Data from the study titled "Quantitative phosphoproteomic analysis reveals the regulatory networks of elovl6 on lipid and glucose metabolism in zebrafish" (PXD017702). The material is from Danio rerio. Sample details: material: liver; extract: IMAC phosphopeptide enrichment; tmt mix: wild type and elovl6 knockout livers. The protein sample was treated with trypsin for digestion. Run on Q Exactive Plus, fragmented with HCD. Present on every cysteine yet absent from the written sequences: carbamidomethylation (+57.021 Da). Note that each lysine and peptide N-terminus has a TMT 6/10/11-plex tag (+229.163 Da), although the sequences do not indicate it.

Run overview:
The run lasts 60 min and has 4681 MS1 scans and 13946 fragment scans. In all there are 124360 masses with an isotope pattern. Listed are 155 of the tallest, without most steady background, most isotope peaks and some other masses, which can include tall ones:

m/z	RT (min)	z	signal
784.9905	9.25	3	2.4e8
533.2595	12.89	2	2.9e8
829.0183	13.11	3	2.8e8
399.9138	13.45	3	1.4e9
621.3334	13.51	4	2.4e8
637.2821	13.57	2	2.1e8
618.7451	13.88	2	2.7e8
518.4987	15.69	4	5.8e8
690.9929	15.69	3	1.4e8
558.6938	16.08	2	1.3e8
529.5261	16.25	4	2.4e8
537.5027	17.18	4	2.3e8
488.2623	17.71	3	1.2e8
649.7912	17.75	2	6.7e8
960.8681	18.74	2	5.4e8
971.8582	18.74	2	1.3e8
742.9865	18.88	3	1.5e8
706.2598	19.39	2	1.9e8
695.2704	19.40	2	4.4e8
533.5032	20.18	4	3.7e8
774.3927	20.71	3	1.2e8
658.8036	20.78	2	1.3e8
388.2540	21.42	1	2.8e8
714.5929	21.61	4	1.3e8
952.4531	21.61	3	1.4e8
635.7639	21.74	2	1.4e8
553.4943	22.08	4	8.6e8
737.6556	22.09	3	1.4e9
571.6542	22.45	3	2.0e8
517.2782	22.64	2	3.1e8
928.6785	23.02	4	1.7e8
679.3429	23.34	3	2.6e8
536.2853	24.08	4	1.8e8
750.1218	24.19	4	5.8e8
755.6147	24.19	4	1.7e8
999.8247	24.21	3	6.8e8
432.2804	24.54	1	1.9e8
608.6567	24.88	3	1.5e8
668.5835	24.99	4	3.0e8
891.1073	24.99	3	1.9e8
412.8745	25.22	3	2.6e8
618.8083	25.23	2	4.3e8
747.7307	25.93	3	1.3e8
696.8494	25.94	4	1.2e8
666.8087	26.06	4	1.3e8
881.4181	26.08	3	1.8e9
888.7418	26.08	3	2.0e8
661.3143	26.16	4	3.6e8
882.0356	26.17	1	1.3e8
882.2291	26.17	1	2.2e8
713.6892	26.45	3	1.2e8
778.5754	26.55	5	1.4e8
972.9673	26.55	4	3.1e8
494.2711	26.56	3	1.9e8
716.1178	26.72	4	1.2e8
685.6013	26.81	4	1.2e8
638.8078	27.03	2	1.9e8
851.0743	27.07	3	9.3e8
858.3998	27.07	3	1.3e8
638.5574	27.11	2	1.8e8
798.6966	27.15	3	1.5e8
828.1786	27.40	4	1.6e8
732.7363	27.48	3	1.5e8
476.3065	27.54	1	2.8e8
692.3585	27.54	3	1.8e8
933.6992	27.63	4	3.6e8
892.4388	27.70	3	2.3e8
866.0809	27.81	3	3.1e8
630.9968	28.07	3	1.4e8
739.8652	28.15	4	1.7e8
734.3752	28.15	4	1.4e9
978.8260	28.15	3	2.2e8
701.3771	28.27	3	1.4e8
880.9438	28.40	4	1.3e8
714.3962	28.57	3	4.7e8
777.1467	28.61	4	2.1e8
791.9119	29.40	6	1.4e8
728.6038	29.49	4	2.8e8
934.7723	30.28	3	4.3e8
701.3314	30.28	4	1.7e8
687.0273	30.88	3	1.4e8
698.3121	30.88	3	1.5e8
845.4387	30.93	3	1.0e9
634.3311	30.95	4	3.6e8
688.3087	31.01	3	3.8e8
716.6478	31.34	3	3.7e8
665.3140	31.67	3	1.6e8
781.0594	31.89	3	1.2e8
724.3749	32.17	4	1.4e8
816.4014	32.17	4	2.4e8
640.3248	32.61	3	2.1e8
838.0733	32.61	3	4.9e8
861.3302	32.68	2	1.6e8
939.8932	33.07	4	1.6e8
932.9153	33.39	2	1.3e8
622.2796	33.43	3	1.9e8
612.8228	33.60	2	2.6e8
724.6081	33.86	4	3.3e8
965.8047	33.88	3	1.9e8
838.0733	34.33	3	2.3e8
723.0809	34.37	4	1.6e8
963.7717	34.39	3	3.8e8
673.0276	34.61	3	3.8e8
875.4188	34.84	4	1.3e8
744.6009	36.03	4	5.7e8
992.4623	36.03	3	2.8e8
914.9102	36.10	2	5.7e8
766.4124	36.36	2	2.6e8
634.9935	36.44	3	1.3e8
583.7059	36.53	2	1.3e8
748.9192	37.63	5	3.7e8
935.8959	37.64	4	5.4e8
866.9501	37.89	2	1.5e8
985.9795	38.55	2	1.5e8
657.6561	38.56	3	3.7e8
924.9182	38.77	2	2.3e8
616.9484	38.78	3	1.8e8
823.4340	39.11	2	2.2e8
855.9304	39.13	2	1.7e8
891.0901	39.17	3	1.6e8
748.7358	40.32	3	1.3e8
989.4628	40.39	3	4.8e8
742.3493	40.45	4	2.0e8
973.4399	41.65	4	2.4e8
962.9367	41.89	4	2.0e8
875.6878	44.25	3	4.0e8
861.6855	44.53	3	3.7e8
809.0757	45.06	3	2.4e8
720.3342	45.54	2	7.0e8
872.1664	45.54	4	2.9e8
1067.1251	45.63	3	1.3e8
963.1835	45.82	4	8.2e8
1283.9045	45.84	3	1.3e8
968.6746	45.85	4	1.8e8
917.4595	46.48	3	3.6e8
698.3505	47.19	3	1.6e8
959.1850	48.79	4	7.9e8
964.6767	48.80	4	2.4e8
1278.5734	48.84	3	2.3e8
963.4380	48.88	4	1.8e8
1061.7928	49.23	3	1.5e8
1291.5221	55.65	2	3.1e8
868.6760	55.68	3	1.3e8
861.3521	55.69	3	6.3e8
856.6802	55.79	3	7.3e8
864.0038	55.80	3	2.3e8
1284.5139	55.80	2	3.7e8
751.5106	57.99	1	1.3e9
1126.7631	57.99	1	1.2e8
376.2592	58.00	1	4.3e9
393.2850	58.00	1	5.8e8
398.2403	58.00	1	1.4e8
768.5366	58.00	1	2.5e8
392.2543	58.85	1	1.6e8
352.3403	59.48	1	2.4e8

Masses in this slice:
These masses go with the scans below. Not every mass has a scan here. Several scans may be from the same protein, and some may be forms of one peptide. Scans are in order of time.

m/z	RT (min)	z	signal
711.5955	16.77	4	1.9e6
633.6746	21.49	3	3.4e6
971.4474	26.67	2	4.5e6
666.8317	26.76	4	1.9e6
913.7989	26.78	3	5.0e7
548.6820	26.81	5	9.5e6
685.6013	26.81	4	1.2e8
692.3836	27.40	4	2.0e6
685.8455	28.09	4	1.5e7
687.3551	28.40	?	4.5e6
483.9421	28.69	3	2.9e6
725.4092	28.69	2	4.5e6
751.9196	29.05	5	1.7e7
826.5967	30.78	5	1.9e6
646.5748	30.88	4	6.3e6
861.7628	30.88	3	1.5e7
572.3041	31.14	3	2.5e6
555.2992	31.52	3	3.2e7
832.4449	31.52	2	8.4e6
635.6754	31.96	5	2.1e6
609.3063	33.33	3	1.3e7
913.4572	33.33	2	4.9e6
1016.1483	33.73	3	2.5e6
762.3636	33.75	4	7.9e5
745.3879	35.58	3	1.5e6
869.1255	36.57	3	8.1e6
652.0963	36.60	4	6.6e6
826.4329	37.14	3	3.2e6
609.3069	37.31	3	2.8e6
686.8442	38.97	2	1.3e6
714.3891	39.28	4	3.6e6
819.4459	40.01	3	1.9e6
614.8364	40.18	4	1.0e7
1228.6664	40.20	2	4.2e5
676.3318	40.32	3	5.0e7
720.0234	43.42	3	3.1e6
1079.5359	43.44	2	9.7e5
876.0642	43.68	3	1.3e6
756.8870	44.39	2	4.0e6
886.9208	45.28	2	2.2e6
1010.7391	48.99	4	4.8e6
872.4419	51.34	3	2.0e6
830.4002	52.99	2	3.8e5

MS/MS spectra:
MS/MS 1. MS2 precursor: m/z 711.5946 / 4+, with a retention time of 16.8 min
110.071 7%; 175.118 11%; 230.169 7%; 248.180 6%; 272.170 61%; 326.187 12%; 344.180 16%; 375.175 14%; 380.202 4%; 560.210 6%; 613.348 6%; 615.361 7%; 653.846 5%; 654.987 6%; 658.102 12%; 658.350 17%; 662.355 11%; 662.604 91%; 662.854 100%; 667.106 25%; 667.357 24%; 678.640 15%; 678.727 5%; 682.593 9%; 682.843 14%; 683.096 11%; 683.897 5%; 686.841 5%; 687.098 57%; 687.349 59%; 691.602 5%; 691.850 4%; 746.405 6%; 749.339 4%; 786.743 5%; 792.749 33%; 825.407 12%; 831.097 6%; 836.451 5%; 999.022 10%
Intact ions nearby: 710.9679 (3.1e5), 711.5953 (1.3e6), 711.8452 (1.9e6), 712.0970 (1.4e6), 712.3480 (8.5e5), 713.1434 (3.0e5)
Peptide matches:
  SVGKVEGNHTSGSTQS(+79.97)PGRS(+79.97)PR [0.50]
What each peak is: {"immonium H": 110.071, "y1": 175.118, "intact tag": 230.169, "y2": 272.170, "y6-H3PO4++": 326.187, "y6++": 375.175, "b8++": 615.361, "b9++": 683.897, "precursor-H3PO4++++": 687.098, "precursor-H3PO4++++ M+1": 687.349, "y6": 749.339, "b16-H3PO4++": 999.022}

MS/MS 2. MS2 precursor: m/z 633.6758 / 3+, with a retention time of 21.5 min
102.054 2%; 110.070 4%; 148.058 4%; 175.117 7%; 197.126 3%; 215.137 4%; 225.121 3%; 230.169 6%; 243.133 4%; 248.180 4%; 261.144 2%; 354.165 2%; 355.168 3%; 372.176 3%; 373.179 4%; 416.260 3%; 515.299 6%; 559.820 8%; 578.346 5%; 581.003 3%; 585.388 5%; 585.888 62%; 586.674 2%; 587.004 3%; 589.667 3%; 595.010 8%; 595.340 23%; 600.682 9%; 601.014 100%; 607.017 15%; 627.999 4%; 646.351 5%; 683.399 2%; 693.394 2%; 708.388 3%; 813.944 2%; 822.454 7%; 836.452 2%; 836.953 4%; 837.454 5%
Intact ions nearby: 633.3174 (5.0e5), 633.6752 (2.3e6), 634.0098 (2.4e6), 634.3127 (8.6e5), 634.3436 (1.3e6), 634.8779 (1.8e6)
Peptide matches:
  RLS(+79.97)DKDTEQIR [0.99]
What each peak is: {"immonium E": 102.054, "y1": 175.117, "intact tag": 230.169, "y3": 416.260, "y7++": 559.820, "b6-H3PO4++": 578.346, "precursor-H3PO4+++": 601.014, "precursor-NH3+++": 627.999, "y5": 646.351, "b4-H3PO4": 683.399, "b8-H3PO4++": 693.394, "y10-H3PO4++": 708.388}

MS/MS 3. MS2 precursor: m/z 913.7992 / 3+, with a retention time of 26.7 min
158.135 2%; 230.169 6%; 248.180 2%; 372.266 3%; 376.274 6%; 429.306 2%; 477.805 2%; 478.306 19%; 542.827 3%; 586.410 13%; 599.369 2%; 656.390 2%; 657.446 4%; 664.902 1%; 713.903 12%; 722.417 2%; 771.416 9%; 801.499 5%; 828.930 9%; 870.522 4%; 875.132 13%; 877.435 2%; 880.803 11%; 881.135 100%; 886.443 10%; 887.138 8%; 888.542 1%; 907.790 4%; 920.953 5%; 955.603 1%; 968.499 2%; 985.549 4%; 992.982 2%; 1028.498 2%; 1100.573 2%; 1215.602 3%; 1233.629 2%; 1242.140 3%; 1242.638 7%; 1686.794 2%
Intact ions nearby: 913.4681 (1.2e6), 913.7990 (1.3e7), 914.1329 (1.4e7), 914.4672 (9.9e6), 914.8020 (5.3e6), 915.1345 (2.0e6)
Peptide matches:
  RKPDEINDDDDS(+79.97)GSAPLK [0.98]
What each peak is: {"intact tag": 230.169, "b2++": 372.266, "y1": 376.274, "b4++": 478.306, "b5++": 542.827, "y3": 586.410, "b6++": 599.369, "b7++": 656.390, "y4": 657.446, "b8++": 713.903, "b9++": 771.416, "y6": 801.499, "b10++": 828.930, "y7-H3PO4": 870.522, "b11-H2O++": 877.435, "precursor-H3PO4+++": 881.135, "b11++": 886.443, "precursor-H2O+++": 907.790, "b12-H3PO4++": 920.953, "b4": 955.603, "y7": 968.499, "y8-H3PO4": 985.549, "b14-H3PO4++": 992.982, "b15-H3PO4++": 1028.498, "y9-H3PO4": 1100.573, "y10-H3PO4": 1215.602, "y14-H3PO4": 1686.794}

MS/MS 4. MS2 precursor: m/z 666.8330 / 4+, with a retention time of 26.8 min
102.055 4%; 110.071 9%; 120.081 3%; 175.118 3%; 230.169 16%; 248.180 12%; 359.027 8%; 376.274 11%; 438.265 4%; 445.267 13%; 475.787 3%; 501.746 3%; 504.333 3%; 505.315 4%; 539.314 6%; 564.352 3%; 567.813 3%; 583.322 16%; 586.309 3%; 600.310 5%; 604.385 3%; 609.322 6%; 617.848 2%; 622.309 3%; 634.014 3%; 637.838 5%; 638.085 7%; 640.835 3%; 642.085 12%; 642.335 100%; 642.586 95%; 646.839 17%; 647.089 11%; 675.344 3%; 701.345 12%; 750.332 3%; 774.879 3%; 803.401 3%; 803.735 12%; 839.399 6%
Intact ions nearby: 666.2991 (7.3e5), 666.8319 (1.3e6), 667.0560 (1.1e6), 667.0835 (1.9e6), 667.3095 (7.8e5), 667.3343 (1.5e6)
Peptide matches:
  KQEEEDS(+79.97)DFEERVEK [0.99]
What each peak is: {"immonium E": 102.055, "immonium F": 120.081, "intact tag": 230.169, "y1": 376.274, "y5++": 445.267, "y2": 505.315, "y7++": 583.322, "y3": 604.385, "b6++": 609.322, "y8++": 640.835, "precursor-H3PO4++++": 642.335, "precursor-H3PO4++++ M+1": 642.586, "y9-H3PO4++": 675.344, "b8-H3PO4++": 701.345, "b8++": 750.332, "b9-H3PO4++": 774.879, "b10-H3PO4++": 839.399}

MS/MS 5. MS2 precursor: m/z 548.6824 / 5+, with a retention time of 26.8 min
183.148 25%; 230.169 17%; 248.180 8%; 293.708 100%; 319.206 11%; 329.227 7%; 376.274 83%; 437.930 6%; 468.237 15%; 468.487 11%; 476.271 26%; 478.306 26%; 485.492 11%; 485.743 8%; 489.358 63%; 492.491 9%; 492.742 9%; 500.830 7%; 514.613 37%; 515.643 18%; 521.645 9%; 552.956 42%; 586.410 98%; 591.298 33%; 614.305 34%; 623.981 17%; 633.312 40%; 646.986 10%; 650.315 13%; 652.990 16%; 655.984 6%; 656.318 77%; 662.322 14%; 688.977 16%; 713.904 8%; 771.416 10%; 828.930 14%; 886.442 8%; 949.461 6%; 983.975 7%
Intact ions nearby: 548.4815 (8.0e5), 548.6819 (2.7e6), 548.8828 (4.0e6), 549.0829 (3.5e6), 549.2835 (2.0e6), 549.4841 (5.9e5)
The same neutral mass as scan 3, at another charge and at about the same time. Recurring here: that scan's b4++, b8++, b9++, b10++, b11++, y1 and y3.
Peptide matches:
  RKPDEINDDDDS(+79.97)GSAPLK [0.65]
  RKPDEINDDDDSGS(+79.97)APLK [0.30]
What each peak is (best match): {"intact tag": 230.169, "y3++": 293.708, "b4+++": 319.206, "y4++": 329.227, "y1": 376.274, "b7+++": 437.930, "b8+++": 476.271, "b4++": 478.306, "y2": 489.358, "b9+++": 514.613, "b10+++": 552.956, "y3": 586.410, "b11+++": 591.298, "b8++": 713.904, "b9++": 771.416, "b10++": 828.930, "b11++": 886.442, "b13-H3PO4++": 949.461}

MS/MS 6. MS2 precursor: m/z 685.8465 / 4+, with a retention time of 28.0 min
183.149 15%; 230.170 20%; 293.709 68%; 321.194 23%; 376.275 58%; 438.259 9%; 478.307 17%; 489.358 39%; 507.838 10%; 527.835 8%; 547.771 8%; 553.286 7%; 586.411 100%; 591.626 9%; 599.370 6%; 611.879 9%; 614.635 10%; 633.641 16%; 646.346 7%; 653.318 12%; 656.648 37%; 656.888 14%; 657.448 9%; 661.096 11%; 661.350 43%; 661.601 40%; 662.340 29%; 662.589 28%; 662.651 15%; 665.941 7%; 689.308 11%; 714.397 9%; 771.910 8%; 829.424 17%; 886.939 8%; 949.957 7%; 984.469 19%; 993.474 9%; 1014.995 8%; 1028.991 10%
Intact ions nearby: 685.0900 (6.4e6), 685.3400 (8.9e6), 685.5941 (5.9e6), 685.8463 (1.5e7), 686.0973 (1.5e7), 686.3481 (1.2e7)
Relative to scan 3, the neutral mass is about 0.98 Da heavier. Shared peaks include that scan's b4++, b6++, y1, y3 and y4. Moved by the same mass, divided by the ion's charge: scan 3's b7++ to 656.888, b8++ to 714.397, b9++ to 771.910, b10++ to 829.424, b11++ to 886.939.
Peptide matches:
  RKPDEIN(+0.98)DDDDS(+79.97)GSAPLK [0.90]
What each peak is: {"intact tag": 230.170, "y3++": 293.709, "y1": 376.275, "b7+++": 438.259, "b4++": 478.307, "y2": 489.358, "b10+++": 553.286, "y3": 586.411, "b11+++": 591.626, "b6++": 599.370, "b7++": 656.888, "y4": 657.448, "precursor-H3PO4++++": 661.350, "precursor-H3PO4++++ M+1": 661.601, "b8++": 714.397, "b9++": 771.910, "b10++": 829.424, "b11++": 886.939, "b13-H3PO4++": 949.957, "b14-H3PO4++": 993.474, "b15-H3PO4++": 1028.991}

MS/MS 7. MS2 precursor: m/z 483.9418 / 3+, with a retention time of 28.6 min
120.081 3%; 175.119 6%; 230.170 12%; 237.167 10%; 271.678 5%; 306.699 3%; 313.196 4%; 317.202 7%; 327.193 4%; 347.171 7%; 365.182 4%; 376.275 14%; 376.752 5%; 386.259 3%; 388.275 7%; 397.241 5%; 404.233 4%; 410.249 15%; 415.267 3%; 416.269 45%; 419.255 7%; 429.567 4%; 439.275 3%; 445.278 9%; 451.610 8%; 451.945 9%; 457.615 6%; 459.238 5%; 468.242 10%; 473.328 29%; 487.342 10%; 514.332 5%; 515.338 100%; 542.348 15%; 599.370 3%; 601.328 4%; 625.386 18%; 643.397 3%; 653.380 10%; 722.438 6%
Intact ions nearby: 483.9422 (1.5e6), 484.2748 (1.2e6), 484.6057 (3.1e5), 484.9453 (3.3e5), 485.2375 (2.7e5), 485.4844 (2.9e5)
Peptide matches:
  SVVPPTS(+79.97)PK [0.85]
What each peak is: {"intact tag": 230.170, "y2++": 237.167, "y3-H3PO4++": 271.678, "b1": 317.202, "y1": 376.275, "a2": 388.275, "b2": 416.269, "y6-H3PO4++": 419.255, "y6-H2O++": 459.238, "y6++": 468.242, "y2": 473.328, "a3": 487.342, "b3": 515.338, "y3-H3PO4": 542.348, "y4-H3PO4": 643.397}

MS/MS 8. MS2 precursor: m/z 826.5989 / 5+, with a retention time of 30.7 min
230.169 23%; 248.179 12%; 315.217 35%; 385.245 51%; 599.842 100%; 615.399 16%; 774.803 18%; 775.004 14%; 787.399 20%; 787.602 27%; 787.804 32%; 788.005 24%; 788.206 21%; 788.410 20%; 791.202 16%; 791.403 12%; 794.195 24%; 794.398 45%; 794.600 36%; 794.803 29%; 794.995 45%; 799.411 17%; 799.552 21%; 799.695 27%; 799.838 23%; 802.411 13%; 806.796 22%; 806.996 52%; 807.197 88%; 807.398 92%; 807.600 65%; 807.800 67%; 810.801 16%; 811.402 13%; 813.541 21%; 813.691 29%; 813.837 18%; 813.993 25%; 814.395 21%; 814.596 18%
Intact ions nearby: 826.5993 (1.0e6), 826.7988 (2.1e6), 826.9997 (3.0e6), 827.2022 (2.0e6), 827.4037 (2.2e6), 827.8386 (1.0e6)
Peptide matches: no peptide assigned

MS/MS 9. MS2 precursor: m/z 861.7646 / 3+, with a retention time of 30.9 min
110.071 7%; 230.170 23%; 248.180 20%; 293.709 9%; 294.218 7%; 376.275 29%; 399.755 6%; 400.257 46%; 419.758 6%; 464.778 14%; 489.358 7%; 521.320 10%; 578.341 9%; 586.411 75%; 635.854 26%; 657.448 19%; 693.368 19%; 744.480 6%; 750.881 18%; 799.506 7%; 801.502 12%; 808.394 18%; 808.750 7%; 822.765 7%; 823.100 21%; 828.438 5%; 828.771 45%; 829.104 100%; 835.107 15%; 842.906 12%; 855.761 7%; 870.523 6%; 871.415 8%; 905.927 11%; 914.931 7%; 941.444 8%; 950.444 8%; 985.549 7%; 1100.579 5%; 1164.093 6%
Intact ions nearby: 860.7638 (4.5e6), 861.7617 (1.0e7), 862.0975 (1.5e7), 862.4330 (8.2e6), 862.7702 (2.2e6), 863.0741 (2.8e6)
Against scan 3, the neutral mass is about 156.10 Da lighter. Recurring here: scan 3's y1, y3, y4 and y6. Moved by the same mass, divided by the ion's charge: that scan's b2++ to 294.218 (b1++ here), b4 to 799.506 (b3 here), b4++ to 400.257 (b3++ here), b5++ to 464.778 (b4++ here), b6++ to 521.320 (b5++ here).
Peptide matches:
  KPDEINDDDDS(+79.97)GSAPLK [0.99]
What each peak is: {"intact tag": 230.170, "y3++": 293.709, "b1++": 294.218, "y1": 376.275, "b3++": 400.257, "b4++": 464.778, "y2": 489.358, "b5++": 521.320, "b6++": 578.341, "y3": 586.411, "b7++": 635.854, "y4": 657.448, "b8++": 693.368, "y5": 744.480, "b9++": 750.881, "b3": 799.506, "y6": 801.502, "b10++": 808.394, "precursor-H3PO4+++": 829.104, "b11-H3PO4++": 842.906, "precursor-H2O+++": 855.761, "y7-H3PO4": 870.523, "b12-H3PO4++": 871.415, "b13-H3PO4++": 914.931, "b14-H3PO4++": 950.444, "y8-H3PO4": 985.549, "y9-H3PO4": 1100.579}

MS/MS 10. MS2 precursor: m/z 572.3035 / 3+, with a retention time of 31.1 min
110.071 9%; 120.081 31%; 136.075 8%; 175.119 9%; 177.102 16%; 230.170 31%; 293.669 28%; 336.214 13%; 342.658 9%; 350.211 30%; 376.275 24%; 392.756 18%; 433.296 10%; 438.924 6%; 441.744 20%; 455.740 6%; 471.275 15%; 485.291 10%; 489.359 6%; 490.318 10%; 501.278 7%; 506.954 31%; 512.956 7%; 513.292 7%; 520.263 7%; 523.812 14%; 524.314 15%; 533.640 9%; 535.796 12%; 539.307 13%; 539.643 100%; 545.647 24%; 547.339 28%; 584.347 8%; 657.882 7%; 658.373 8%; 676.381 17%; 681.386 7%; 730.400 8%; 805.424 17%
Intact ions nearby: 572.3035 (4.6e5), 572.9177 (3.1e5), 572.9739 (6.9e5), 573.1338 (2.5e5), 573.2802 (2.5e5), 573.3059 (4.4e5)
Peptide matches:
  RMS(+79.97)LIEEGGGK [0.99]
What each peak is: {"intact tag": 230.170, "b3-H3PO4++": 293.669, "b3++": 342.658, "b4-H3PO4++": 350.211, "y1": 376.275, "y2": 433.296, "b5++": 455.740, "b6-H3PO4++": 471.275, "y3": 490.318, "b6++": 520.263, "b7-H3PO4++": 535.796, "precursor-H3PO4+++": 539.643, "y4": 547.339, "y5-H2O": 658.373, "y5": 676.381, "y6": 805.424}

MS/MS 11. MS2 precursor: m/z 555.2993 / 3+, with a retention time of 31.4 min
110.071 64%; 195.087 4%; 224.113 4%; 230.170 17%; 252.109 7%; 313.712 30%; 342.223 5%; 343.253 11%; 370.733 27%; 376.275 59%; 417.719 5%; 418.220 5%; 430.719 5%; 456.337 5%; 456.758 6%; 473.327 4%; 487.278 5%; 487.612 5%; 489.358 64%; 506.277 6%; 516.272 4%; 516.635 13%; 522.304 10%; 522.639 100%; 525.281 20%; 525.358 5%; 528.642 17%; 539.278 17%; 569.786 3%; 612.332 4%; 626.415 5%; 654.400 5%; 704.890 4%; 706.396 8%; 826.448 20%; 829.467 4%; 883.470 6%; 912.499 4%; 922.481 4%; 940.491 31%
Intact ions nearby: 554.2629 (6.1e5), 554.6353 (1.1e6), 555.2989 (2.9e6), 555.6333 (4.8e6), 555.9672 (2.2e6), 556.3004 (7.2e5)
Peptide matches:
  LIS(+79.97)EGDGGHLK [0.99]
What each peak is: {"immonium H": 110.071, "internal GH": 195.087, "intact tag": 230.170, "internal GGH": 252.109, "y3++": 313.712, "y4++": 342.223, "b1": 343.253, "y5++": 370.733, "y1": 376.275, "b2": 456.337, "y7++": 456.758, "y2": 489.358, "precursor-H3PO4+++": 522.639, "b3-H3PO4": 525.358, "b9-H3PO4++": 539.278, "y10-H3PO4++": 612.332, "y3": 626.415, "b4-H3PO4": 654.400, "b6-H3PO4": 826.448, "b7-H3PO4": 883.470, "y7": 912.499, "b8-H3PO4": 940.491}

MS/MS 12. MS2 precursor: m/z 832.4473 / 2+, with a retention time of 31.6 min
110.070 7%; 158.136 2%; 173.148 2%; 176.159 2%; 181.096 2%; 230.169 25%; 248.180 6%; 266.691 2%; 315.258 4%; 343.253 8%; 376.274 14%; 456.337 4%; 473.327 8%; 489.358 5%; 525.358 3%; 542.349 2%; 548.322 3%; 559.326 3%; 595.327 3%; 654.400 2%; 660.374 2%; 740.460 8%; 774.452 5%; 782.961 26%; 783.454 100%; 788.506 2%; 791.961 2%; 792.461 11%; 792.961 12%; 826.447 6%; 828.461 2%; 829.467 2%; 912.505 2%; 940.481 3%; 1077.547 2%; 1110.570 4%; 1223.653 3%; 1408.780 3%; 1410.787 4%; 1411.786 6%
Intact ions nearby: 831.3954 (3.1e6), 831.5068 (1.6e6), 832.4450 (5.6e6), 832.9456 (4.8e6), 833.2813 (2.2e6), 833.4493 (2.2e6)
The same neutral mass as scan 11, at another charge and at about the same time. Shared peaks include scan 11's b1, b2, y1, y2 and y7.
Peptide matches:
  LIS(+79.97)EGDGGHLK [0.99]
What each peak is: {"immonium H": 110.070, "intact tag": 230.169, "a1": 315.258, "b1": 343.253, "y1": 376.274, "b2": 456.337, "y2": 489.358, "b3-H3PO4": 525.358, "b4-H3PO4": 654.400, "y5": 740.460, "precursor-H3PO4++": 783.454, "b6-H3PO4": 826.447, "y7": 912.505, "b9-H3PO4": 1077.547, "y9-H3PO4": 1110.570, "y10-H3PO4": 1223.653}

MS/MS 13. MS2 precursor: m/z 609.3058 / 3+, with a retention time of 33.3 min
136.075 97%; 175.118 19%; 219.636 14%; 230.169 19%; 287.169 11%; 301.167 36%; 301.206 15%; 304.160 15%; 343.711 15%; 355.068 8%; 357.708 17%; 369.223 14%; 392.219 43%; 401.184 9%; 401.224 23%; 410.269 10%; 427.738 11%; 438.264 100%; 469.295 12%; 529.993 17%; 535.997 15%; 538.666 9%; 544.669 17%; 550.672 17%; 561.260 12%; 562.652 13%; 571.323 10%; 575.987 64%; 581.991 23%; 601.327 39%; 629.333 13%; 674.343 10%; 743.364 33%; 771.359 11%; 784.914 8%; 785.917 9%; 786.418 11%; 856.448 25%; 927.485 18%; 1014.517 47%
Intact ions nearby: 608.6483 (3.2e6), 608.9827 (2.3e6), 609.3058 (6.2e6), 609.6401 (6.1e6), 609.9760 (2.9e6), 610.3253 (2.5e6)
Peptide matches:
  AHYLSAIS(+79.97)LQEER [0.99]
What each peak is: {"immonium Y": 136.075, "y1": 175.118, "b2++": 219.636, "intact tag": 230.169, "b3++": 301.167, "b1": 301.206, "y2": 304.160, "b4++": 357.708, "b5-H2O++": 392.219, "b5++": 401.224, "a2": 410.269, "b6-H2O++": 427.738, "b2": 438.264, "y4": 561.260, "b3": 601.327, "y5": 674.343, "y6-H3PO4": 743.364, "y7-H3PO4": 856.448, "y8-H3PO4": 927.485, "y9-H3PO4": 1014.517}

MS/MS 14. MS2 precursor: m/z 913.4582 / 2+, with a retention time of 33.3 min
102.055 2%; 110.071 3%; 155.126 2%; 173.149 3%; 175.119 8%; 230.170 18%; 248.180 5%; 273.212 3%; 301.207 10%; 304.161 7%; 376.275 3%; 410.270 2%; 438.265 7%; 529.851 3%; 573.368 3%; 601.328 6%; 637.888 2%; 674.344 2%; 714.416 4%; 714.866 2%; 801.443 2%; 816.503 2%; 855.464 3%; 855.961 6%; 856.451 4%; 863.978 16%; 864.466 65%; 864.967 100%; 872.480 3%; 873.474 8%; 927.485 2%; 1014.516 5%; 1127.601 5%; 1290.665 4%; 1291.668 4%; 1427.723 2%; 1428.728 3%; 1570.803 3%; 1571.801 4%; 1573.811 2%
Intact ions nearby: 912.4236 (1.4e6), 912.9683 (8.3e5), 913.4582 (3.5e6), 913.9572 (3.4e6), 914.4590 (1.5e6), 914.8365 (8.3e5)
The same neutral mass as scan 13, at another charge and at about the same time. Shared peaks include that scan's b1, b2, b3, y1, y2 and y5.
Peptide matches:
  AHYLSAIS(+79.97)LQEER [0.99]
What each peak is: {"immonium E": 102.055, "immonium H": 110.071, "y1": 175.119, "intact tag": 230.170, "a1": 273.212, "b1": 301.207, "y2": 304.161, "a2": 410.270, "b2": 438.265, "b3": 601.328, "y5": 674.344, "b4": 714.416, "b5": 801.443, "y7-H3PO4": 856.451, "precursor-H3PO4++": 864.466, "precursor-H3PO4++ M+1": 864.967, "b6": 872.480, "y8-H3PO4": 927.485, "y9-H3PO4": 1014.516, "y10-H3PO4": 1127.601, "y11-H3PO4": 1290.665, "y11-H3PO4 M+1": 1291.668, "y12-H3PO4": 1427.723, "y12-H3PO4 M+1": 1428.728}

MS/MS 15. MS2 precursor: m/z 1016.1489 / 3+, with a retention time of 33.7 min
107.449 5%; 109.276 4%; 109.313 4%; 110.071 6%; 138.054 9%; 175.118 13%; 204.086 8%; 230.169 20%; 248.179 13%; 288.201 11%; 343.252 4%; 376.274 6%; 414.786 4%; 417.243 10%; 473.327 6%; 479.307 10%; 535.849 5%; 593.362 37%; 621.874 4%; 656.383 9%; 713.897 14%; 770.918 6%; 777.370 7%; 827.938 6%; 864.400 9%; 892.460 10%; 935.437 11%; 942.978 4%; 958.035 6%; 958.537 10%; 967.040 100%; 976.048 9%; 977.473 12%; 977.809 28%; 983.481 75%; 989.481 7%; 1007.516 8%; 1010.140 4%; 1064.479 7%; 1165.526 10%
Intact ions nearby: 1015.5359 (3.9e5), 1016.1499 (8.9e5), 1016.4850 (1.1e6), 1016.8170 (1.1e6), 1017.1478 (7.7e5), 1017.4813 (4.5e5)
Peptide matches:
  IKQELDGS(+79.97)DNNETEASSASDELR [0.99]
What each peak is: {"y1": 175.118, "intact tag": 230.169, "y2": 288.201, "b1": 343.252, "b3++": 414.786, "y3": 417.243, "b4++": 479.307, "b5++": 535.849, "b6++": 593.362, "b7++": 621.874, "b8-H3PO4++": 656.383, "b9-H3PO4++": 713.897, "b10-H3PO4++": 770.918, "y7": 777.370, "b11-H3PO4++": 827.938, "y8": 864.400, "b12-H3PO4++": 892.460, "y9": 935.437, "b13-H3PO4++": 942.978, "precursor-H3PO4+++": 983.481, "precursor-H2O+++": 1010.140, "y10": 1064.479, "y11": 1165.526}

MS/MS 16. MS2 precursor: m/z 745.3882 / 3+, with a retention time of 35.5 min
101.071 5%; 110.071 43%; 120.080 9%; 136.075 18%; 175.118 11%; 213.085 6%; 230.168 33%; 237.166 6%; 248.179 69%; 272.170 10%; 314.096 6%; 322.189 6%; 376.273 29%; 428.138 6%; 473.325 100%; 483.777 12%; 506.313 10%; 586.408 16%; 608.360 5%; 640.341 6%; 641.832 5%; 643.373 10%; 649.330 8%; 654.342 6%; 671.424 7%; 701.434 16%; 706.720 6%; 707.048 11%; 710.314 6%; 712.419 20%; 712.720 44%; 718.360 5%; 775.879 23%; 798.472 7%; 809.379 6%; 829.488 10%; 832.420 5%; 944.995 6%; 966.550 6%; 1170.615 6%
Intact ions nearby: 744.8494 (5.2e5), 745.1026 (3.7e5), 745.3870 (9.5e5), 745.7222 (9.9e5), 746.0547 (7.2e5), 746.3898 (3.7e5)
Peptide matches:
  S(+79.97)EDNLLSTVHQDIPK [0.40]
  SEDNLLS(+79.97)TVHQDIPK [0.35]
  SEDNLLST(+79.97)VHQDIPK [0.10]
What each peak is (best match): {"immonium Q": 101.071, "immonium H": 110.071, "intact tag": 230.168, "y2++": 237.166, "y1": 376.273, "y2": 473.325, "y6++": 483.777, "y3": 586.408, "b10-H3PO4++": 654.342, "y4": 701.434, "precursor-H3PO4+++": 712.720, "b11-H3PO4++": 718.360, "b12-H3PO4++": 775.879, "y5": 829.488, "b13-H3PO4++": 832.420, "y6": 966.550, "b9-H3PO4": 1170.615}

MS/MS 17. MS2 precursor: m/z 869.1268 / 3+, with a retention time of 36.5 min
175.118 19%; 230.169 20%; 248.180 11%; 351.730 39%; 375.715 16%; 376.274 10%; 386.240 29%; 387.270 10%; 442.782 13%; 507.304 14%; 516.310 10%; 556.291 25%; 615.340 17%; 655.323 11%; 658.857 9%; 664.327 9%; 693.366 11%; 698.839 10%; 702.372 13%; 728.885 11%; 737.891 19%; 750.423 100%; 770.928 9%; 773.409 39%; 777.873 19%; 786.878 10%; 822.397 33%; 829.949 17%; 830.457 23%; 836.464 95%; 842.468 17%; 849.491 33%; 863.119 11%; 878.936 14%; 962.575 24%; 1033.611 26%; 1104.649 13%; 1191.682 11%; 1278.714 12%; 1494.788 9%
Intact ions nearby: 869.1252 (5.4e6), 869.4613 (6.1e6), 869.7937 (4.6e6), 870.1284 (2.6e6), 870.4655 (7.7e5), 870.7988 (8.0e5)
Peptide matches:
  KDS(+79.97)LESESSAAIVPHELVR [0.99]
What each peak is: {"y1": 175.118, "intact tag": 230.169, "b2++": 351.730, "y6++": 375.715, "b3-H3PO4++": 386.240, "y3": 387.270, "b4-H3PO4++": 442.782, "b5-H3PO4++": 507.304, "y4": 516.310, "b5++": 556.291, "b7-H3PO4++": 615.340, "b7-H2O++": 655.323, "b8-H3PO4++": 658.857, "b7++": 664.327, "b8-H2O++": 698.839, "b9-H3PO4++": 702.372, "b10-H3PO4++": 737.891, "y6": 750.423, "b11-H3PO4++": 773.409, "b10-H2O++": 777.873, "b10++": 786.878, "b11++": 822.397, "b12-H3PO4++": 829.949, "b12-H3PO4++ M+1": 830.457, "precursor-H3PO4+++": 836.464, "y7": 849.491, "precursor-H2O+++": 863.119, "b12++": 878.936, "y8": 962.575, "y9": 1033.611, "y10": 1104.649, "y11": 1191.682, "y12": 1278.714, "y14": 1494.788}

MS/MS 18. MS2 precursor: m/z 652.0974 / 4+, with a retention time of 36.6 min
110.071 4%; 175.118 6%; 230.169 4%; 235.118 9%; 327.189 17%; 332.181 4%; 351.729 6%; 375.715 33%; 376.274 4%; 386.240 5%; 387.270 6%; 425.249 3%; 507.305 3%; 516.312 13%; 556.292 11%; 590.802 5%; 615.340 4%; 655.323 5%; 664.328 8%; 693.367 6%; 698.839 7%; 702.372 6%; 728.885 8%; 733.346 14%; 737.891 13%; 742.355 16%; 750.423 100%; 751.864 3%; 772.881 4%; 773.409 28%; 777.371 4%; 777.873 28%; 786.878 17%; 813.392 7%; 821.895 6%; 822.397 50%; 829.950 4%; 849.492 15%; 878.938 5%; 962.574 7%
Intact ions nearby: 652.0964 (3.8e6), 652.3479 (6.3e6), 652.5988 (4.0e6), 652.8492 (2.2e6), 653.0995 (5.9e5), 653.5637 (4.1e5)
The same neutral mass as scan 17, at another charge and at about the same time. The peaks in common include scan 17's b12++, y1, y3, y4, y6, y6++, y7 and y8.
Peptide matches:
  KDS(+79.97)LESESSAAIVPHELVR [0.99]
What each peak is: {"immonium H": 110.071, "y1": 175.118, "intact tag": 230.169, "internal PH": 235.118, "y5++": 327.189, "b2++": 351.729, "y6++": 375.715, "b3-H3PO4++": 386.240, "y3": 387.270, "y7++": 425.249, "b5-H3PO4++": 507.305, "y4": 516.312, "b5++": 556.292, "b6-H2O++": 590.802, "b7-H3PO4++": 615.340, "b7-H2O++": 655.323, "b7++": 664.328, "b8-H2O++": 698.839, "b9-H3PO4++": 702.372, "b10-H3PO4++": 737.891, "b9-H2O++": 742.355, "y6": 750.423, "b11-H3PO4++": 773.409, "b10-H2O++": 777.873, "b10++": 786.878, "b11-H2O++": 813.392, "b11++": 822.397, "b12-H3PO4++": 829.950, "y7": 849.492, "b12++": 878.938, "y8": 962.574}

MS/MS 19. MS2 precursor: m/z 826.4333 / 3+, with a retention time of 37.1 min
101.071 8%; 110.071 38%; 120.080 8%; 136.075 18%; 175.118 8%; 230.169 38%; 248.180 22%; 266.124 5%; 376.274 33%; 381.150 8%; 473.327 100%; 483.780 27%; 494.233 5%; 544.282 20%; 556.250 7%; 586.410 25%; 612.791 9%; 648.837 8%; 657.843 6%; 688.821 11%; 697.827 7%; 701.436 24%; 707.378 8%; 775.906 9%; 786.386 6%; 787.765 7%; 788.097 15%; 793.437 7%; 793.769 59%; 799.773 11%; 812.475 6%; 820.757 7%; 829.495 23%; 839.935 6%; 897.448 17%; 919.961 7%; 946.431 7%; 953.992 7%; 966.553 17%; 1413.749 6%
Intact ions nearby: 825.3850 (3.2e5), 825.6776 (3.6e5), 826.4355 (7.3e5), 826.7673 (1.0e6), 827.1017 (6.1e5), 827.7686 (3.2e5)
Peptide matches:
  S(+79.97)RSEDNLLSTVHQDIPK [0.65]
  SRS(+79.97)EDNLLSTVHQDIPK [0.35]
What each peak is (best match): {"immonium Q": 101.071, "immonium H": 110.071, "intact tag": 230.169, "internal HQ": 266.124, "y1": 376.274, "internal HQD": 381.150, "y2": 473.327, "y6++": 483.780, "internal HQDI": 494.233, "b7++": 556.250, "y3": 586.410, "b8++": 612.791, "b10-H3PO4++": 657.843, "b10-H2O++": 697.827, "y4": 701.436, "b11-H3PO4++": 707.378, "b12-H3PO4++": 775.906, "b5-H3PO4": 786.386, "precursor-H3PO4+++": 793.769, "y5-NH3": 812.475, "precursor-NH3+++": 820.757, "y5": 829.495, "b13-H3PO4++": 839.935, "b14-H3PO4++": 897.448, "b14++": 946.431, "b15-H3PO4++": 953.992, "y6": 966.553, "b11-H3PO4": 1413.749}

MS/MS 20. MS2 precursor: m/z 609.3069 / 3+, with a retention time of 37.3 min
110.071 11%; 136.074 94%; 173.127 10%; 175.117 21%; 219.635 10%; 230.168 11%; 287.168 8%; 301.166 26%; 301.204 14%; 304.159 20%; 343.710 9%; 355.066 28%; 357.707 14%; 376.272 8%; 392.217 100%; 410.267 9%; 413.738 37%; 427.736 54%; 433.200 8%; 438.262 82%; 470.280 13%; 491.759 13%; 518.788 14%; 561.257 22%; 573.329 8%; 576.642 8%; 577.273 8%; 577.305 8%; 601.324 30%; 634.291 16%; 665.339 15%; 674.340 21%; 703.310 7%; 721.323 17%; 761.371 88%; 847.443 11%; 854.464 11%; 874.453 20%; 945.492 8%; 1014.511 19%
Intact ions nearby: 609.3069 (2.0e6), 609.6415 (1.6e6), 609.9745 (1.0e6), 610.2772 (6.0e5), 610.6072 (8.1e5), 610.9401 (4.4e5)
Same neutral mass as scan 14, at another charge, but 4 min later. A modification may sit on another residue here, which would move the fragments between the two sites. Shared peaks include scan 14's b1, b2, b3, y1, y2 and y5.
Peptide matches:
  AHYLS(+79.97)AISLQEER [0.99]
What each peak is: {"immonium H": 110.071, "immonium Y": 136.074, "y1": 175.117, "b2++": 219.635, "intact tag": 230.168, "b3++": 301.166, "b1": 301.204, "y2": 304.159, "b4++": 357.707, "b5-H3PO4++": 392.217, "a2": 410.267, "b6-H3PO4++": 427.736, "y3": 433.200, "b2": 438.262, "y4": 561.257, "a3": 573.329, "precursor-H3PO4+++": 576.642, "b3": 601.324, "y5": 674.340, "y6": 761.371, "b6-H3PO4": 854.464, "y7": 874.453, "y8": 945.492, "y9-H3PO4": 1014.511}

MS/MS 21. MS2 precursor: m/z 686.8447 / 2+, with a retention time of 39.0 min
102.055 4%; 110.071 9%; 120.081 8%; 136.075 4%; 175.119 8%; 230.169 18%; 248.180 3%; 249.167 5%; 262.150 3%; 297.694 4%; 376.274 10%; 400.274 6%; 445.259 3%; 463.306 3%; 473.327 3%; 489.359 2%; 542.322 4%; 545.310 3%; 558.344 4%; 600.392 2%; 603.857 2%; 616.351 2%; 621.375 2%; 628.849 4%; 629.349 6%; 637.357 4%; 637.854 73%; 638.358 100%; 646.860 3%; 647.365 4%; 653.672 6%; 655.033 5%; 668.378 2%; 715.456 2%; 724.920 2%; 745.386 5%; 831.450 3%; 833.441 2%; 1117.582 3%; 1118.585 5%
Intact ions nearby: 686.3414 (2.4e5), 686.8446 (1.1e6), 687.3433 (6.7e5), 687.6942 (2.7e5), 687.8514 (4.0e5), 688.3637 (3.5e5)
Peptide matches:
  GSALWSLS(+79.97)SR [0.60]
  GSALWS(+79.97)LSSR [0.05]
What each peak is (best match): {"y1": 175.119, "intact tag": 230.169, "y2": 262.150, "b3": 445.259, "b4": 558.344, "precursor-H3PO4++": 637.854, "precursor-H3PO4++ M+1": 638.358, "b6": 831.450}

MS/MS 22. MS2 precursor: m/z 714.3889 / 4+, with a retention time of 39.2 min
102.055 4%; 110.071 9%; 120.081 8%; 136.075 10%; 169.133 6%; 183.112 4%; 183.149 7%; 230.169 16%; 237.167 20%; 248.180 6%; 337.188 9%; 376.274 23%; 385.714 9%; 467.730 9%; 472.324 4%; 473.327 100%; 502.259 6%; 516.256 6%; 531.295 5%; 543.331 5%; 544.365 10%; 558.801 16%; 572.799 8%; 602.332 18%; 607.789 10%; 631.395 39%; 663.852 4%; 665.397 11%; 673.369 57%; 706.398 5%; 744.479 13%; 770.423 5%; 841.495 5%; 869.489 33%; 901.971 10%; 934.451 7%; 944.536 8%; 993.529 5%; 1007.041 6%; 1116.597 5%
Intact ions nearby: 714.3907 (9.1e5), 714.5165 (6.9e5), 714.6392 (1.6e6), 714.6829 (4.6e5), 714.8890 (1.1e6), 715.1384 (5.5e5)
Peptide matches:
  EATAAPVPPQRPASMS(+79.97)PIISAPK [0.75]
  EATAAPVPPQRPAS(+79.97)MSPIISAPK [0.25]
What each peak is (best match): {"immonium E": 102.055, "intact tag": 230.169, "y2++": 237.167, "y1": 376.274, "y2": 473.327, "b3": 531.295, "y3": 544.365, "b4": 602.332, "y4": 631.395, "b5": 673.369, "y5": 744.479, "b6": 770.423, "a7": 841.495, "b7": 869.489, "b16-H3PO4++": 901.971, "y16-H3PO4++": 944.536, "y16++": 993.529, "b18-H3PO4++": 1007.041}

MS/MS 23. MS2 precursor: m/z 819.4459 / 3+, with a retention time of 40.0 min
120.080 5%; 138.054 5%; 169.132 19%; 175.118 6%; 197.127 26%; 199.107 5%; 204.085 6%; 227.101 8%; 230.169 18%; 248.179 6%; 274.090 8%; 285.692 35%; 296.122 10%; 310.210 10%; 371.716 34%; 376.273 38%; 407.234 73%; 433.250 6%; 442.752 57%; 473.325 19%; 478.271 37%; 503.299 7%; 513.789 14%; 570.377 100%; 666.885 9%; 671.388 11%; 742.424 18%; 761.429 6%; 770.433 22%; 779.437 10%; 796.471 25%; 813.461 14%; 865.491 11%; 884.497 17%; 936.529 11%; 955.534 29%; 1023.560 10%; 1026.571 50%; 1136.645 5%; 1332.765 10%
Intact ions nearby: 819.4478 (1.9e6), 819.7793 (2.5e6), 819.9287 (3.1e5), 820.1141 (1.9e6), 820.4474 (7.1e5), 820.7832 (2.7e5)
Peptide matches:
  VSSPAAAAAAPVISAS(+79.97)PEPPK [0.98]
What each peak is: {"internal PV-CO": 169.132, "internal PV": 197.127, "internal PE-CO": 199.107, "internal PE": 227.101, "intact tag": 230.169, "y3++": 285.692, "internal PVI": 310.210, "y1": 376.273, "y6-H3PO4++": 433.250, "y2": 473.325, "b3": 503.299, "y3": 570.377, "y11-H3PO4++": 666.885, "b5": 671.388, "b6": 742.424, "y5-NH3": 779.437, "y5": 796.471, "b7": 813.461, "y6-H3PO4": 865.491, "b8": 884.497, "y7-H3PO4": 936.529, "b9": 955.534, "y8-H3PO4": 1023.560, "b10": 1026.571, "y9-H3PO4": 1136.645, "y11-H3PO4": 1332.765}

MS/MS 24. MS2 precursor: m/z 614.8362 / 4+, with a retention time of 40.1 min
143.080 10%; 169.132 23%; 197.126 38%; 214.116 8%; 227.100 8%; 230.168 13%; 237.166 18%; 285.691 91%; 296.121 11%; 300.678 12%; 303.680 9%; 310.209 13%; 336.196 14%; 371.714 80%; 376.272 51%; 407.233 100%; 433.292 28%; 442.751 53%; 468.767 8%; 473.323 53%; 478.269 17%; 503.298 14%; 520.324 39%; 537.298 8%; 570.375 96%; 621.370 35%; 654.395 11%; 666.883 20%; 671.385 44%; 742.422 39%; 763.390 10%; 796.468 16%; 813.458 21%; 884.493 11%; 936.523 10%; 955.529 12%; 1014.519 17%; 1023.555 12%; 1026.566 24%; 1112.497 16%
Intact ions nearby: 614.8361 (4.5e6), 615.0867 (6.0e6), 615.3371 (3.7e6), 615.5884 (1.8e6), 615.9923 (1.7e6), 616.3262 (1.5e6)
The same neutral mass as scan 23, in a different charge state and at about the same time. Shared peaks include that scan's b8, b9, b10, y1, y2, y3, y3++ and y5.
Peptide matches:
  VSSPAAAAAAPVISAS(+79.97)PEPPK [0.95]
What each peak is: {"internal AA": 143.080, "internal PV-CO": 169.132, "internal PV": 197.126, "internal AAA": 214.116, "internal PE": 227.100, "intact tag": 230.168, "y2++": 237.166, "y3++": 285.691, "internal PVI": 310.209, "y1": 376.272, "y7-H3PO4++": 468.767, "y2": 473.323, "b3": 503.298, "y3": 570.375, "y11-H3PO4++": 666.883, "b5": 671.385, "b6": 742.422, "y5": 796.468, "b7": 813.458, "b8": 884.493, "y7-H3PO4": 936.523, "b9": 955.529, "y8-H3PO4": 1023.555, "b10": 1026.566}

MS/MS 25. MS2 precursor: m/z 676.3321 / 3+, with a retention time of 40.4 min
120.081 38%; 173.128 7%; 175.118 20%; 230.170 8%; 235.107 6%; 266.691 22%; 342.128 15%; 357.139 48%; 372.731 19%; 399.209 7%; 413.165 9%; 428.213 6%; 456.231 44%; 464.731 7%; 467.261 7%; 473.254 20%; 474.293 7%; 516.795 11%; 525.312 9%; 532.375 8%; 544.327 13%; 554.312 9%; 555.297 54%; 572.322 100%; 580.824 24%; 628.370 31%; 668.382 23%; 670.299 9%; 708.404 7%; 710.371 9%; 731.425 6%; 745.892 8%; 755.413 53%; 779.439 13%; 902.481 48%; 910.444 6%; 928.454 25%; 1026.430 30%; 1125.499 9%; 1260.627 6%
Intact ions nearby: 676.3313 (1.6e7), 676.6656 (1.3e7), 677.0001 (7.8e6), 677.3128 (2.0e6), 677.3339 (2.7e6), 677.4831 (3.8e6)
Peptide matches:
  SSS(+79.97)VPSGDVFSIVGSHR [0.35]
  SS(+79.97)SVPSGDVFSIVGSHR [0.35]
  S(+79.97)SSVPSGDVFSIVGSHR [0.25]
What each peak is (best match): {"immonium F": 120.081, "y1": 175.118, "intact tag": 230.170, "internal FS": 235.107, "internal PSGD": 357.139, "y3": 399.209, "y4": 456.231, "b3-H3PO4": 473.254, "y5": 555.297, "b4-H3PO4": 572.322, "y6": 668.382, "b4": 670.299, "y7": 755.413, "y8": 902.481, "b8-H3PO4": 928.454, "b8": 1026.430, "b9": 1125.499, "y12": 1260.627}

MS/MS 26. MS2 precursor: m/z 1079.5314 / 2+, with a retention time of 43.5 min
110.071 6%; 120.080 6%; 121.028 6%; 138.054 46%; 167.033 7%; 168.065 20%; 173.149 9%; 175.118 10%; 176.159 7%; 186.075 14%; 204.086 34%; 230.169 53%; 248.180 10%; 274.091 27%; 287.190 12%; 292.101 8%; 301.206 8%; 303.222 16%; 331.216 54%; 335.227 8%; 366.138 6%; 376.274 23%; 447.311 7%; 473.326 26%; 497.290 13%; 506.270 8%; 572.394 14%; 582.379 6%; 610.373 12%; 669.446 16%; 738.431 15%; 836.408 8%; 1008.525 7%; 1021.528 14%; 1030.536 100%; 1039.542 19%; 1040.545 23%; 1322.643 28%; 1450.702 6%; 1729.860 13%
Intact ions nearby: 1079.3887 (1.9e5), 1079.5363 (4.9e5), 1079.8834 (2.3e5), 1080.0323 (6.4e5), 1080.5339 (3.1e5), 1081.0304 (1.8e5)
Peptide matches:
  TPS(+79.97)IQPGFNVQSSPFSR [0.90]
What each peak is: {"immonium F": 120.080, "y1": 175.118, "intact tag": 230.169, "a1": 303.222, "b1": 331.216, "b3-H3PO4": 497.290, "y4": 506.270, "b4-H3PO4": 610.373, "b5-H3PO4": 738.431, "b5": 836.408, "precursor-H3PO4++": 1030.536, "y12": 1322.643, "y13": 1450.702, "y16-H3PO4": 1729.860}

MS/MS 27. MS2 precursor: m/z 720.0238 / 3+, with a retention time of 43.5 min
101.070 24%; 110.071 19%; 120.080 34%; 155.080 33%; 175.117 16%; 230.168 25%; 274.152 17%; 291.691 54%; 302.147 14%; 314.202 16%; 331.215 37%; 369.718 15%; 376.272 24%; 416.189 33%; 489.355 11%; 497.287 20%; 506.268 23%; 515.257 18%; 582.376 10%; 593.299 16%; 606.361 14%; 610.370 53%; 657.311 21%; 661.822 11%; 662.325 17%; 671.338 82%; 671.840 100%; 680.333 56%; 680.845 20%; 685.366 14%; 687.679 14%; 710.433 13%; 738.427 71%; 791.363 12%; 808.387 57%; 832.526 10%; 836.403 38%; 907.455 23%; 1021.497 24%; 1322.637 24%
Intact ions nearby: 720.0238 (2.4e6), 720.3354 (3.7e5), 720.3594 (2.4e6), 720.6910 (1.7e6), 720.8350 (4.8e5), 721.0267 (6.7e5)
The same neutral mass as scan 26, at another charge and at about the same time. Recurring here: that scan's b1, b5, y1, y4 and y12.
Peptide matches:
  TPS(+79.97)IQPGFNVQSSPFSR [0.99]
What each peak is: {"immonium Q": 101.070, "immonium F": 120.080, "internal PG": 155.080, "y1": 175.117, "intact tag": 230.168, "internal PGF": 302.147, "b1": 331.215, "internal PGFN": 416.189, "b3-H3PO4": 497.287, "y4": 506.268, "internal PGFNV": 515.257, "y5": 593.299, "b4-H3PO4": 610.370, "y12++": 661.822, "y6-H2O": 662.325, "y6": 680.333, "b5-H3PO4": 738.427, "y7-NH3": 791.363, "y7": 808.387, "b5": 836.403, "y8": 907.455, "y9": 1021.497, "y12": 1322.637}

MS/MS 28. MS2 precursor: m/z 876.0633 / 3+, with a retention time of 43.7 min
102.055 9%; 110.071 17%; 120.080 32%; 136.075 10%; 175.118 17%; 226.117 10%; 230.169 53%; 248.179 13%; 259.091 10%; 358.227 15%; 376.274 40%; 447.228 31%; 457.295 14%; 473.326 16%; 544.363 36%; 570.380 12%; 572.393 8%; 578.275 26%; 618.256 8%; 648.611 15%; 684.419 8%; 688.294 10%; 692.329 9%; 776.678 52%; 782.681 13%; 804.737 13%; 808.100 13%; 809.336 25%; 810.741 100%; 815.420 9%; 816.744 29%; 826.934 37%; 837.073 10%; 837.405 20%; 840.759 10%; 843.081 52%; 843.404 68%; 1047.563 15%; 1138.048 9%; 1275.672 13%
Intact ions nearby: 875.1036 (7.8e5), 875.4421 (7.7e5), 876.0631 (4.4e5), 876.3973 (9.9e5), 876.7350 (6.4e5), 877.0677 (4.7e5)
Peptide matches:
  QVINFTDLDERS(+79.97)IGS(+79.97)DSQGR [0.95]
What each peak is: {"immonium E": 102.055, "immonium F": 120.080, "y1": 175.118, "intact tag": 230.169, "b1": 358.227, "y4": 447.228, "b2": 457.295, "b3": 570.380, "b4": 684.419, "y7-H3PO4": 688.294, "b12-H3PO4++": 815.420, "precursor-H3PO4+++": 843.404, "b7": 1047.563, "b9": 1275.672}

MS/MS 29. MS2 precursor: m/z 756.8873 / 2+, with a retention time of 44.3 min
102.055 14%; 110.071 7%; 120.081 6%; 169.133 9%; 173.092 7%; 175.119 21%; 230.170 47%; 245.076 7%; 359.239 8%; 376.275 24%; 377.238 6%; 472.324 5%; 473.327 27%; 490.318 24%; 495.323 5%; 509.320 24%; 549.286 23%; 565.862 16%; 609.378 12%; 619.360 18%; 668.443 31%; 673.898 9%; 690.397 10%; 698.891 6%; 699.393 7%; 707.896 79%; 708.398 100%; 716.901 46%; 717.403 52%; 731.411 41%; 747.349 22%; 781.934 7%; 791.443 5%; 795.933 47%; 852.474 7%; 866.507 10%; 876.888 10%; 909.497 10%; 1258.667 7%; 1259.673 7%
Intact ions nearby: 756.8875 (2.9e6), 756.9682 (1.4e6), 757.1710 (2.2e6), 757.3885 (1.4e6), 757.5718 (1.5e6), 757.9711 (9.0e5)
Peptide matches:
  FGDES(+79.97)PVLALR [0.99]
What each peak is: {"immonium E": 102.055, "immonium F": 120.081, "y1": 175.119, "intact tag": 230.170, "y3": 359.239, "b1": 377.238, "y4": 472.324, "b3": 549.286, "y6": 668.443, "precursor-H3PO4++": 707.896, "precursor-H3PO4++ M+1": 708.398, "b5-H3PO4": 747.349, "y8-H3PO4": 866.507}

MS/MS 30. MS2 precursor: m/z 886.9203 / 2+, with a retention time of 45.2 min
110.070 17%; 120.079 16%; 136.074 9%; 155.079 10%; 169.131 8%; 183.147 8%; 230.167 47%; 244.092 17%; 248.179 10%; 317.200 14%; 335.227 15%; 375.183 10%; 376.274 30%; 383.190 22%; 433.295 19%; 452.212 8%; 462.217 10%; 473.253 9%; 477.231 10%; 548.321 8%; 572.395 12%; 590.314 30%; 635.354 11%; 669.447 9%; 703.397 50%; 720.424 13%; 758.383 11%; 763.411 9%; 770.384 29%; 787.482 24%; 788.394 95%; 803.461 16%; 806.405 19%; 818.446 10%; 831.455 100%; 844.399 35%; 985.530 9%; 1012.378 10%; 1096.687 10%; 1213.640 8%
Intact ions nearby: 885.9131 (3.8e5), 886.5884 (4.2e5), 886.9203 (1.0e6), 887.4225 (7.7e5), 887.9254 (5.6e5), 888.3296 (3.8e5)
Peptide matches:
  SCLLQPGLDSIS(+79.97)SS [0.45]
  SCLLQPGLDSISS(+79.97)S [0.35]
  SCLLQPGLDS(+79.97)ISSS [0.15]
What each peak is (best match): {"intact tag": 230.167, "b1": 317.200, "y4-H3PO4": 375.183, "internal PGLD": 383.190, "y5-H3PO4": 462.217, "b2": 477.231, "b3": 590.314, "b4": 703.397, "a5": 803.461, "b5": 831.455, "y9-H3PO4": 844.399, "b7": 985.530, "b9": 1213.640}

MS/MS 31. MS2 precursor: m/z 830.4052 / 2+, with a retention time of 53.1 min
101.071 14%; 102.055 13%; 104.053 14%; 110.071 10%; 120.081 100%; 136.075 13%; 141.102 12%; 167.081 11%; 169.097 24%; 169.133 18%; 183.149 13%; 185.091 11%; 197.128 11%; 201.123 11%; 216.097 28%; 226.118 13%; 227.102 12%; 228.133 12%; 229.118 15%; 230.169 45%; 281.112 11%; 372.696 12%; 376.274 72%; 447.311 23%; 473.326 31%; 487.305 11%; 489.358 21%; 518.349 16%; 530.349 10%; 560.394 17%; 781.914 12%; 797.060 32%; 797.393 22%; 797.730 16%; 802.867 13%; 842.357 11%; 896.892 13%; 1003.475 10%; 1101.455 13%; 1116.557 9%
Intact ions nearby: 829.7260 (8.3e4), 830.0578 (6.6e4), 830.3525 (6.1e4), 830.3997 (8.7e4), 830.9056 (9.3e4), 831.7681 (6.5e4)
Peptide matches:
  SPS(+79.97)FNMQIISQV [0.50]
  S(+79.97)PSFNMQIISQV [0.40]
What each peak is (best match): {"immonium Q": 101.071, "immonium M": 104.053, "immonium F": 120.081, "y2-H2O": 228.133, "y2-NH3": 229.118, "intact tag": 230.169, "b5": 842.357, "b7-H3PO4": 1003.475, "b7": 1101.455, "b8-H3PO4": 1116.557}

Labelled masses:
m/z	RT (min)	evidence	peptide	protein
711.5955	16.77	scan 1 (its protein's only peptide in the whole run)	SVGKVEGNHTSGSTQS(+79.97)PGRS(+79.97)PR (only a guess)	erc1b, if the peptide is right (rests on one peptide)
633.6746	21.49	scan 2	RLS(+79.97)DKDTEQIR	sufu
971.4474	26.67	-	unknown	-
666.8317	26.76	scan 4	KQEEEDS(+79.97)DFEERVEK	top1b
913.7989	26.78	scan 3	RKPDEINDDDDS(+79.97)GSAPLK	bsg
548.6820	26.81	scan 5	RKPDEINDDDDS(+79.97)GSAPLK (site uncertain)	bsg
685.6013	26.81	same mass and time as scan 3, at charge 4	RKPDEINDDDDS(+79.97)GSAPLK	bsg
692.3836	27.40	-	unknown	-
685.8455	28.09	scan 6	RKPDEIN(+0.98)DDDDS(+79.97)GSAPLK	bsg
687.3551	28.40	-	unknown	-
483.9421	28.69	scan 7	SVVPPTS(+79.97)PK	pdcd4b
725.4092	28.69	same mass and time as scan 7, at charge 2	SVVPPTS(+79.97)PK	pdcd4b
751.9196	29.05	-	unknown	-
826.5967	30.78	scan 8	unknown	-
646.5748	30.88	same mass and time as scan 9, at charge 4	KPDEINDDDDS(+79.97)GSAPLK	bsg
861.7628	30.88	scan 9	KPDEINDDDDS(+79.97)GSAPLK	bsg
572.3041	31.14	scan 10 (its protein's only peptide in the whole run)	RMS(+79.97)LIEEGGGK	pygl (rests on one peptide)
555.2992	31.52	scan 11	LIS(+79.97)EGDGGHLK	pdcd4b
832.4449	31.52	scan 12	LIS(+79.97)EGDGGHLK	pdcd4b
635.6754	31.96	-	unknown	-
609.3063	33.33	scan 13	AHYLSAIS(+79.97)LQEER	LOW QUALITY PROTEIN: hyccin 2 (A0AC58GTF4)
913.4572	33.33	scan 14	AHYLSAIS(+79.97)LQEER	LOW QUALITY PROTEIN: hyccin 2 (A0AC58GTF4)
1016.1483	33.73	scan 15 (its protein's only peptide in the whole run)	IKQELDGS(+79.97)DNNETEASSASDELR	si:ch211-266o15.1 (rests on one peptide)
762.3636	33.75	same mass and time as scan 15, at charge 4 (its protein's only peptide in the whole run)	IKQELDGS(+79.97)DNNETEASSASDELR	si:ch211-266o15.1 (rests on one peptide)
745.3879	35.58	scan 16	S(+79.97)EDNLLSTVHQDIPK (site uncertain)	plekhg5b
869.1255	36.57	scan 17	KDS(+79.97)LESESSAAIVPHELVR	sufu
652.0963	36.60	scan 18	KDS(+79.97)LESESSAAIVPHELVR	sufu
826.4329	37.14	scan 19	S(+79.97)RSEDNLLSTVHQDIPK (site uncertain)	plekhg5b
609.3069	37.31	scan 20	AHYLS(+79.97)AISLQEER	LOW QUALITY PROTEIN: hyccin 2 (A0AC58GTF4)
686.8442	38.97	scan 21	GSALWSLS(+79.97)SR (uncertain)	nup214, if the peptide is right
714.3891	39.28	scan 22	EATAAPVPPQRPASMS(+79.97)PIISAPK (site uncertain)	nup214
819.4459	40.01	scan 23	VSSPAAAAAAPVISAS(+79.97)PEPPK	nup214
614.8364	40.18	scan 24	VSSPAAAAAAPVISAS(+79.97)PEPPK	nup214
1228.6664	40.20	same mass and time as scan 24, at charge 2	VSSPAAAAAAPVISAS(+79.97)PEPPK	nup214
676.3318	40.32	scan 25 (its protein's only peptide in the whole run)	SSS(+79.97)VPSGDVFSIVGSHR (site uncertain)	cert1b (rests on one peptide)
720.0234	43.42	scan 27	TPS(+79.97)IQPGFNVQSSPFSR	nup214
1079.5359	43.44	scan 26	TPS(+79.97)IQPGFNVQSSPFSR	nup214
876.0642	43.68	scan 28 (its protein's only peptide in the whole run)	QVINFTDLDERS(+79.97)IGS(+79.97)DSQGR	pcm1 (rests on one peptide)
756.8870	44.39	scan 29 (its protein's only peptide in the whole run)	FGDES(+79.97)PVLALR	btbd7 (rests on one peptide)
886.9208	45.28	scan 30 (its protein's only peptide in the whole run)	SCLLQPGLDSIS(+79.97)SS (site uncertain)	si:dkey-7j14.6 (rests on one peptide)
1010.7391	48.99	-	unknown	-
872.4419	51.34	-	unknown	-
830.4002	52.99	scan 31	SPS(+79.97)FNMQIISQV (site uncertain)	LOW QUALITY PROTEIN: hyccin 2 (A0AC58GTF4)

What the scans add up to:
- Scans 2, 17 and 18: 2 peptides of Suppressor of fused homolog (sufu, A9JRW8). These scans cover residues 290-300 and 332-350 of its 472 residues.
- Scans 3, 5, 6 and 9: 2 peptides of Basigin (bsg, A0A0R4ICR8). These scans cover residues 357-374 of its 392 residues.
- Scans 7, 11 and 12: 2 peptides of Programmed cell death protein 4 (pdcd4b, Q7ZVK1). These scans cover residues 88-96 and 456-466 of its 470 residues.
- Scans 13, 14, 20 and 31: 2 peptides of LOW QUALITY PROTEIN: hyccin 2 (LOC100534965, A0AC58GTF4). These scans cover residues 473-485 and 514-525 of its 525 residues.
- Scans 16 and 19: 2 peptides of Pleckstrin homology domain-containing family G member 5 isoform X1 (plekhg5b, A0AB32TGG0). These scans cover residues 983-999 of its 1125 residues.
- Scans 22, 23, 24, 26 and 27: 3 peptides of Nuclear pore complex protein Nup214 isoform X1 (nup214, A0AC58JMW4). These scans cover residues 630-652, 1073-1089 and 1317-1337 of its 2055 residues. Scan 21 may belong here too.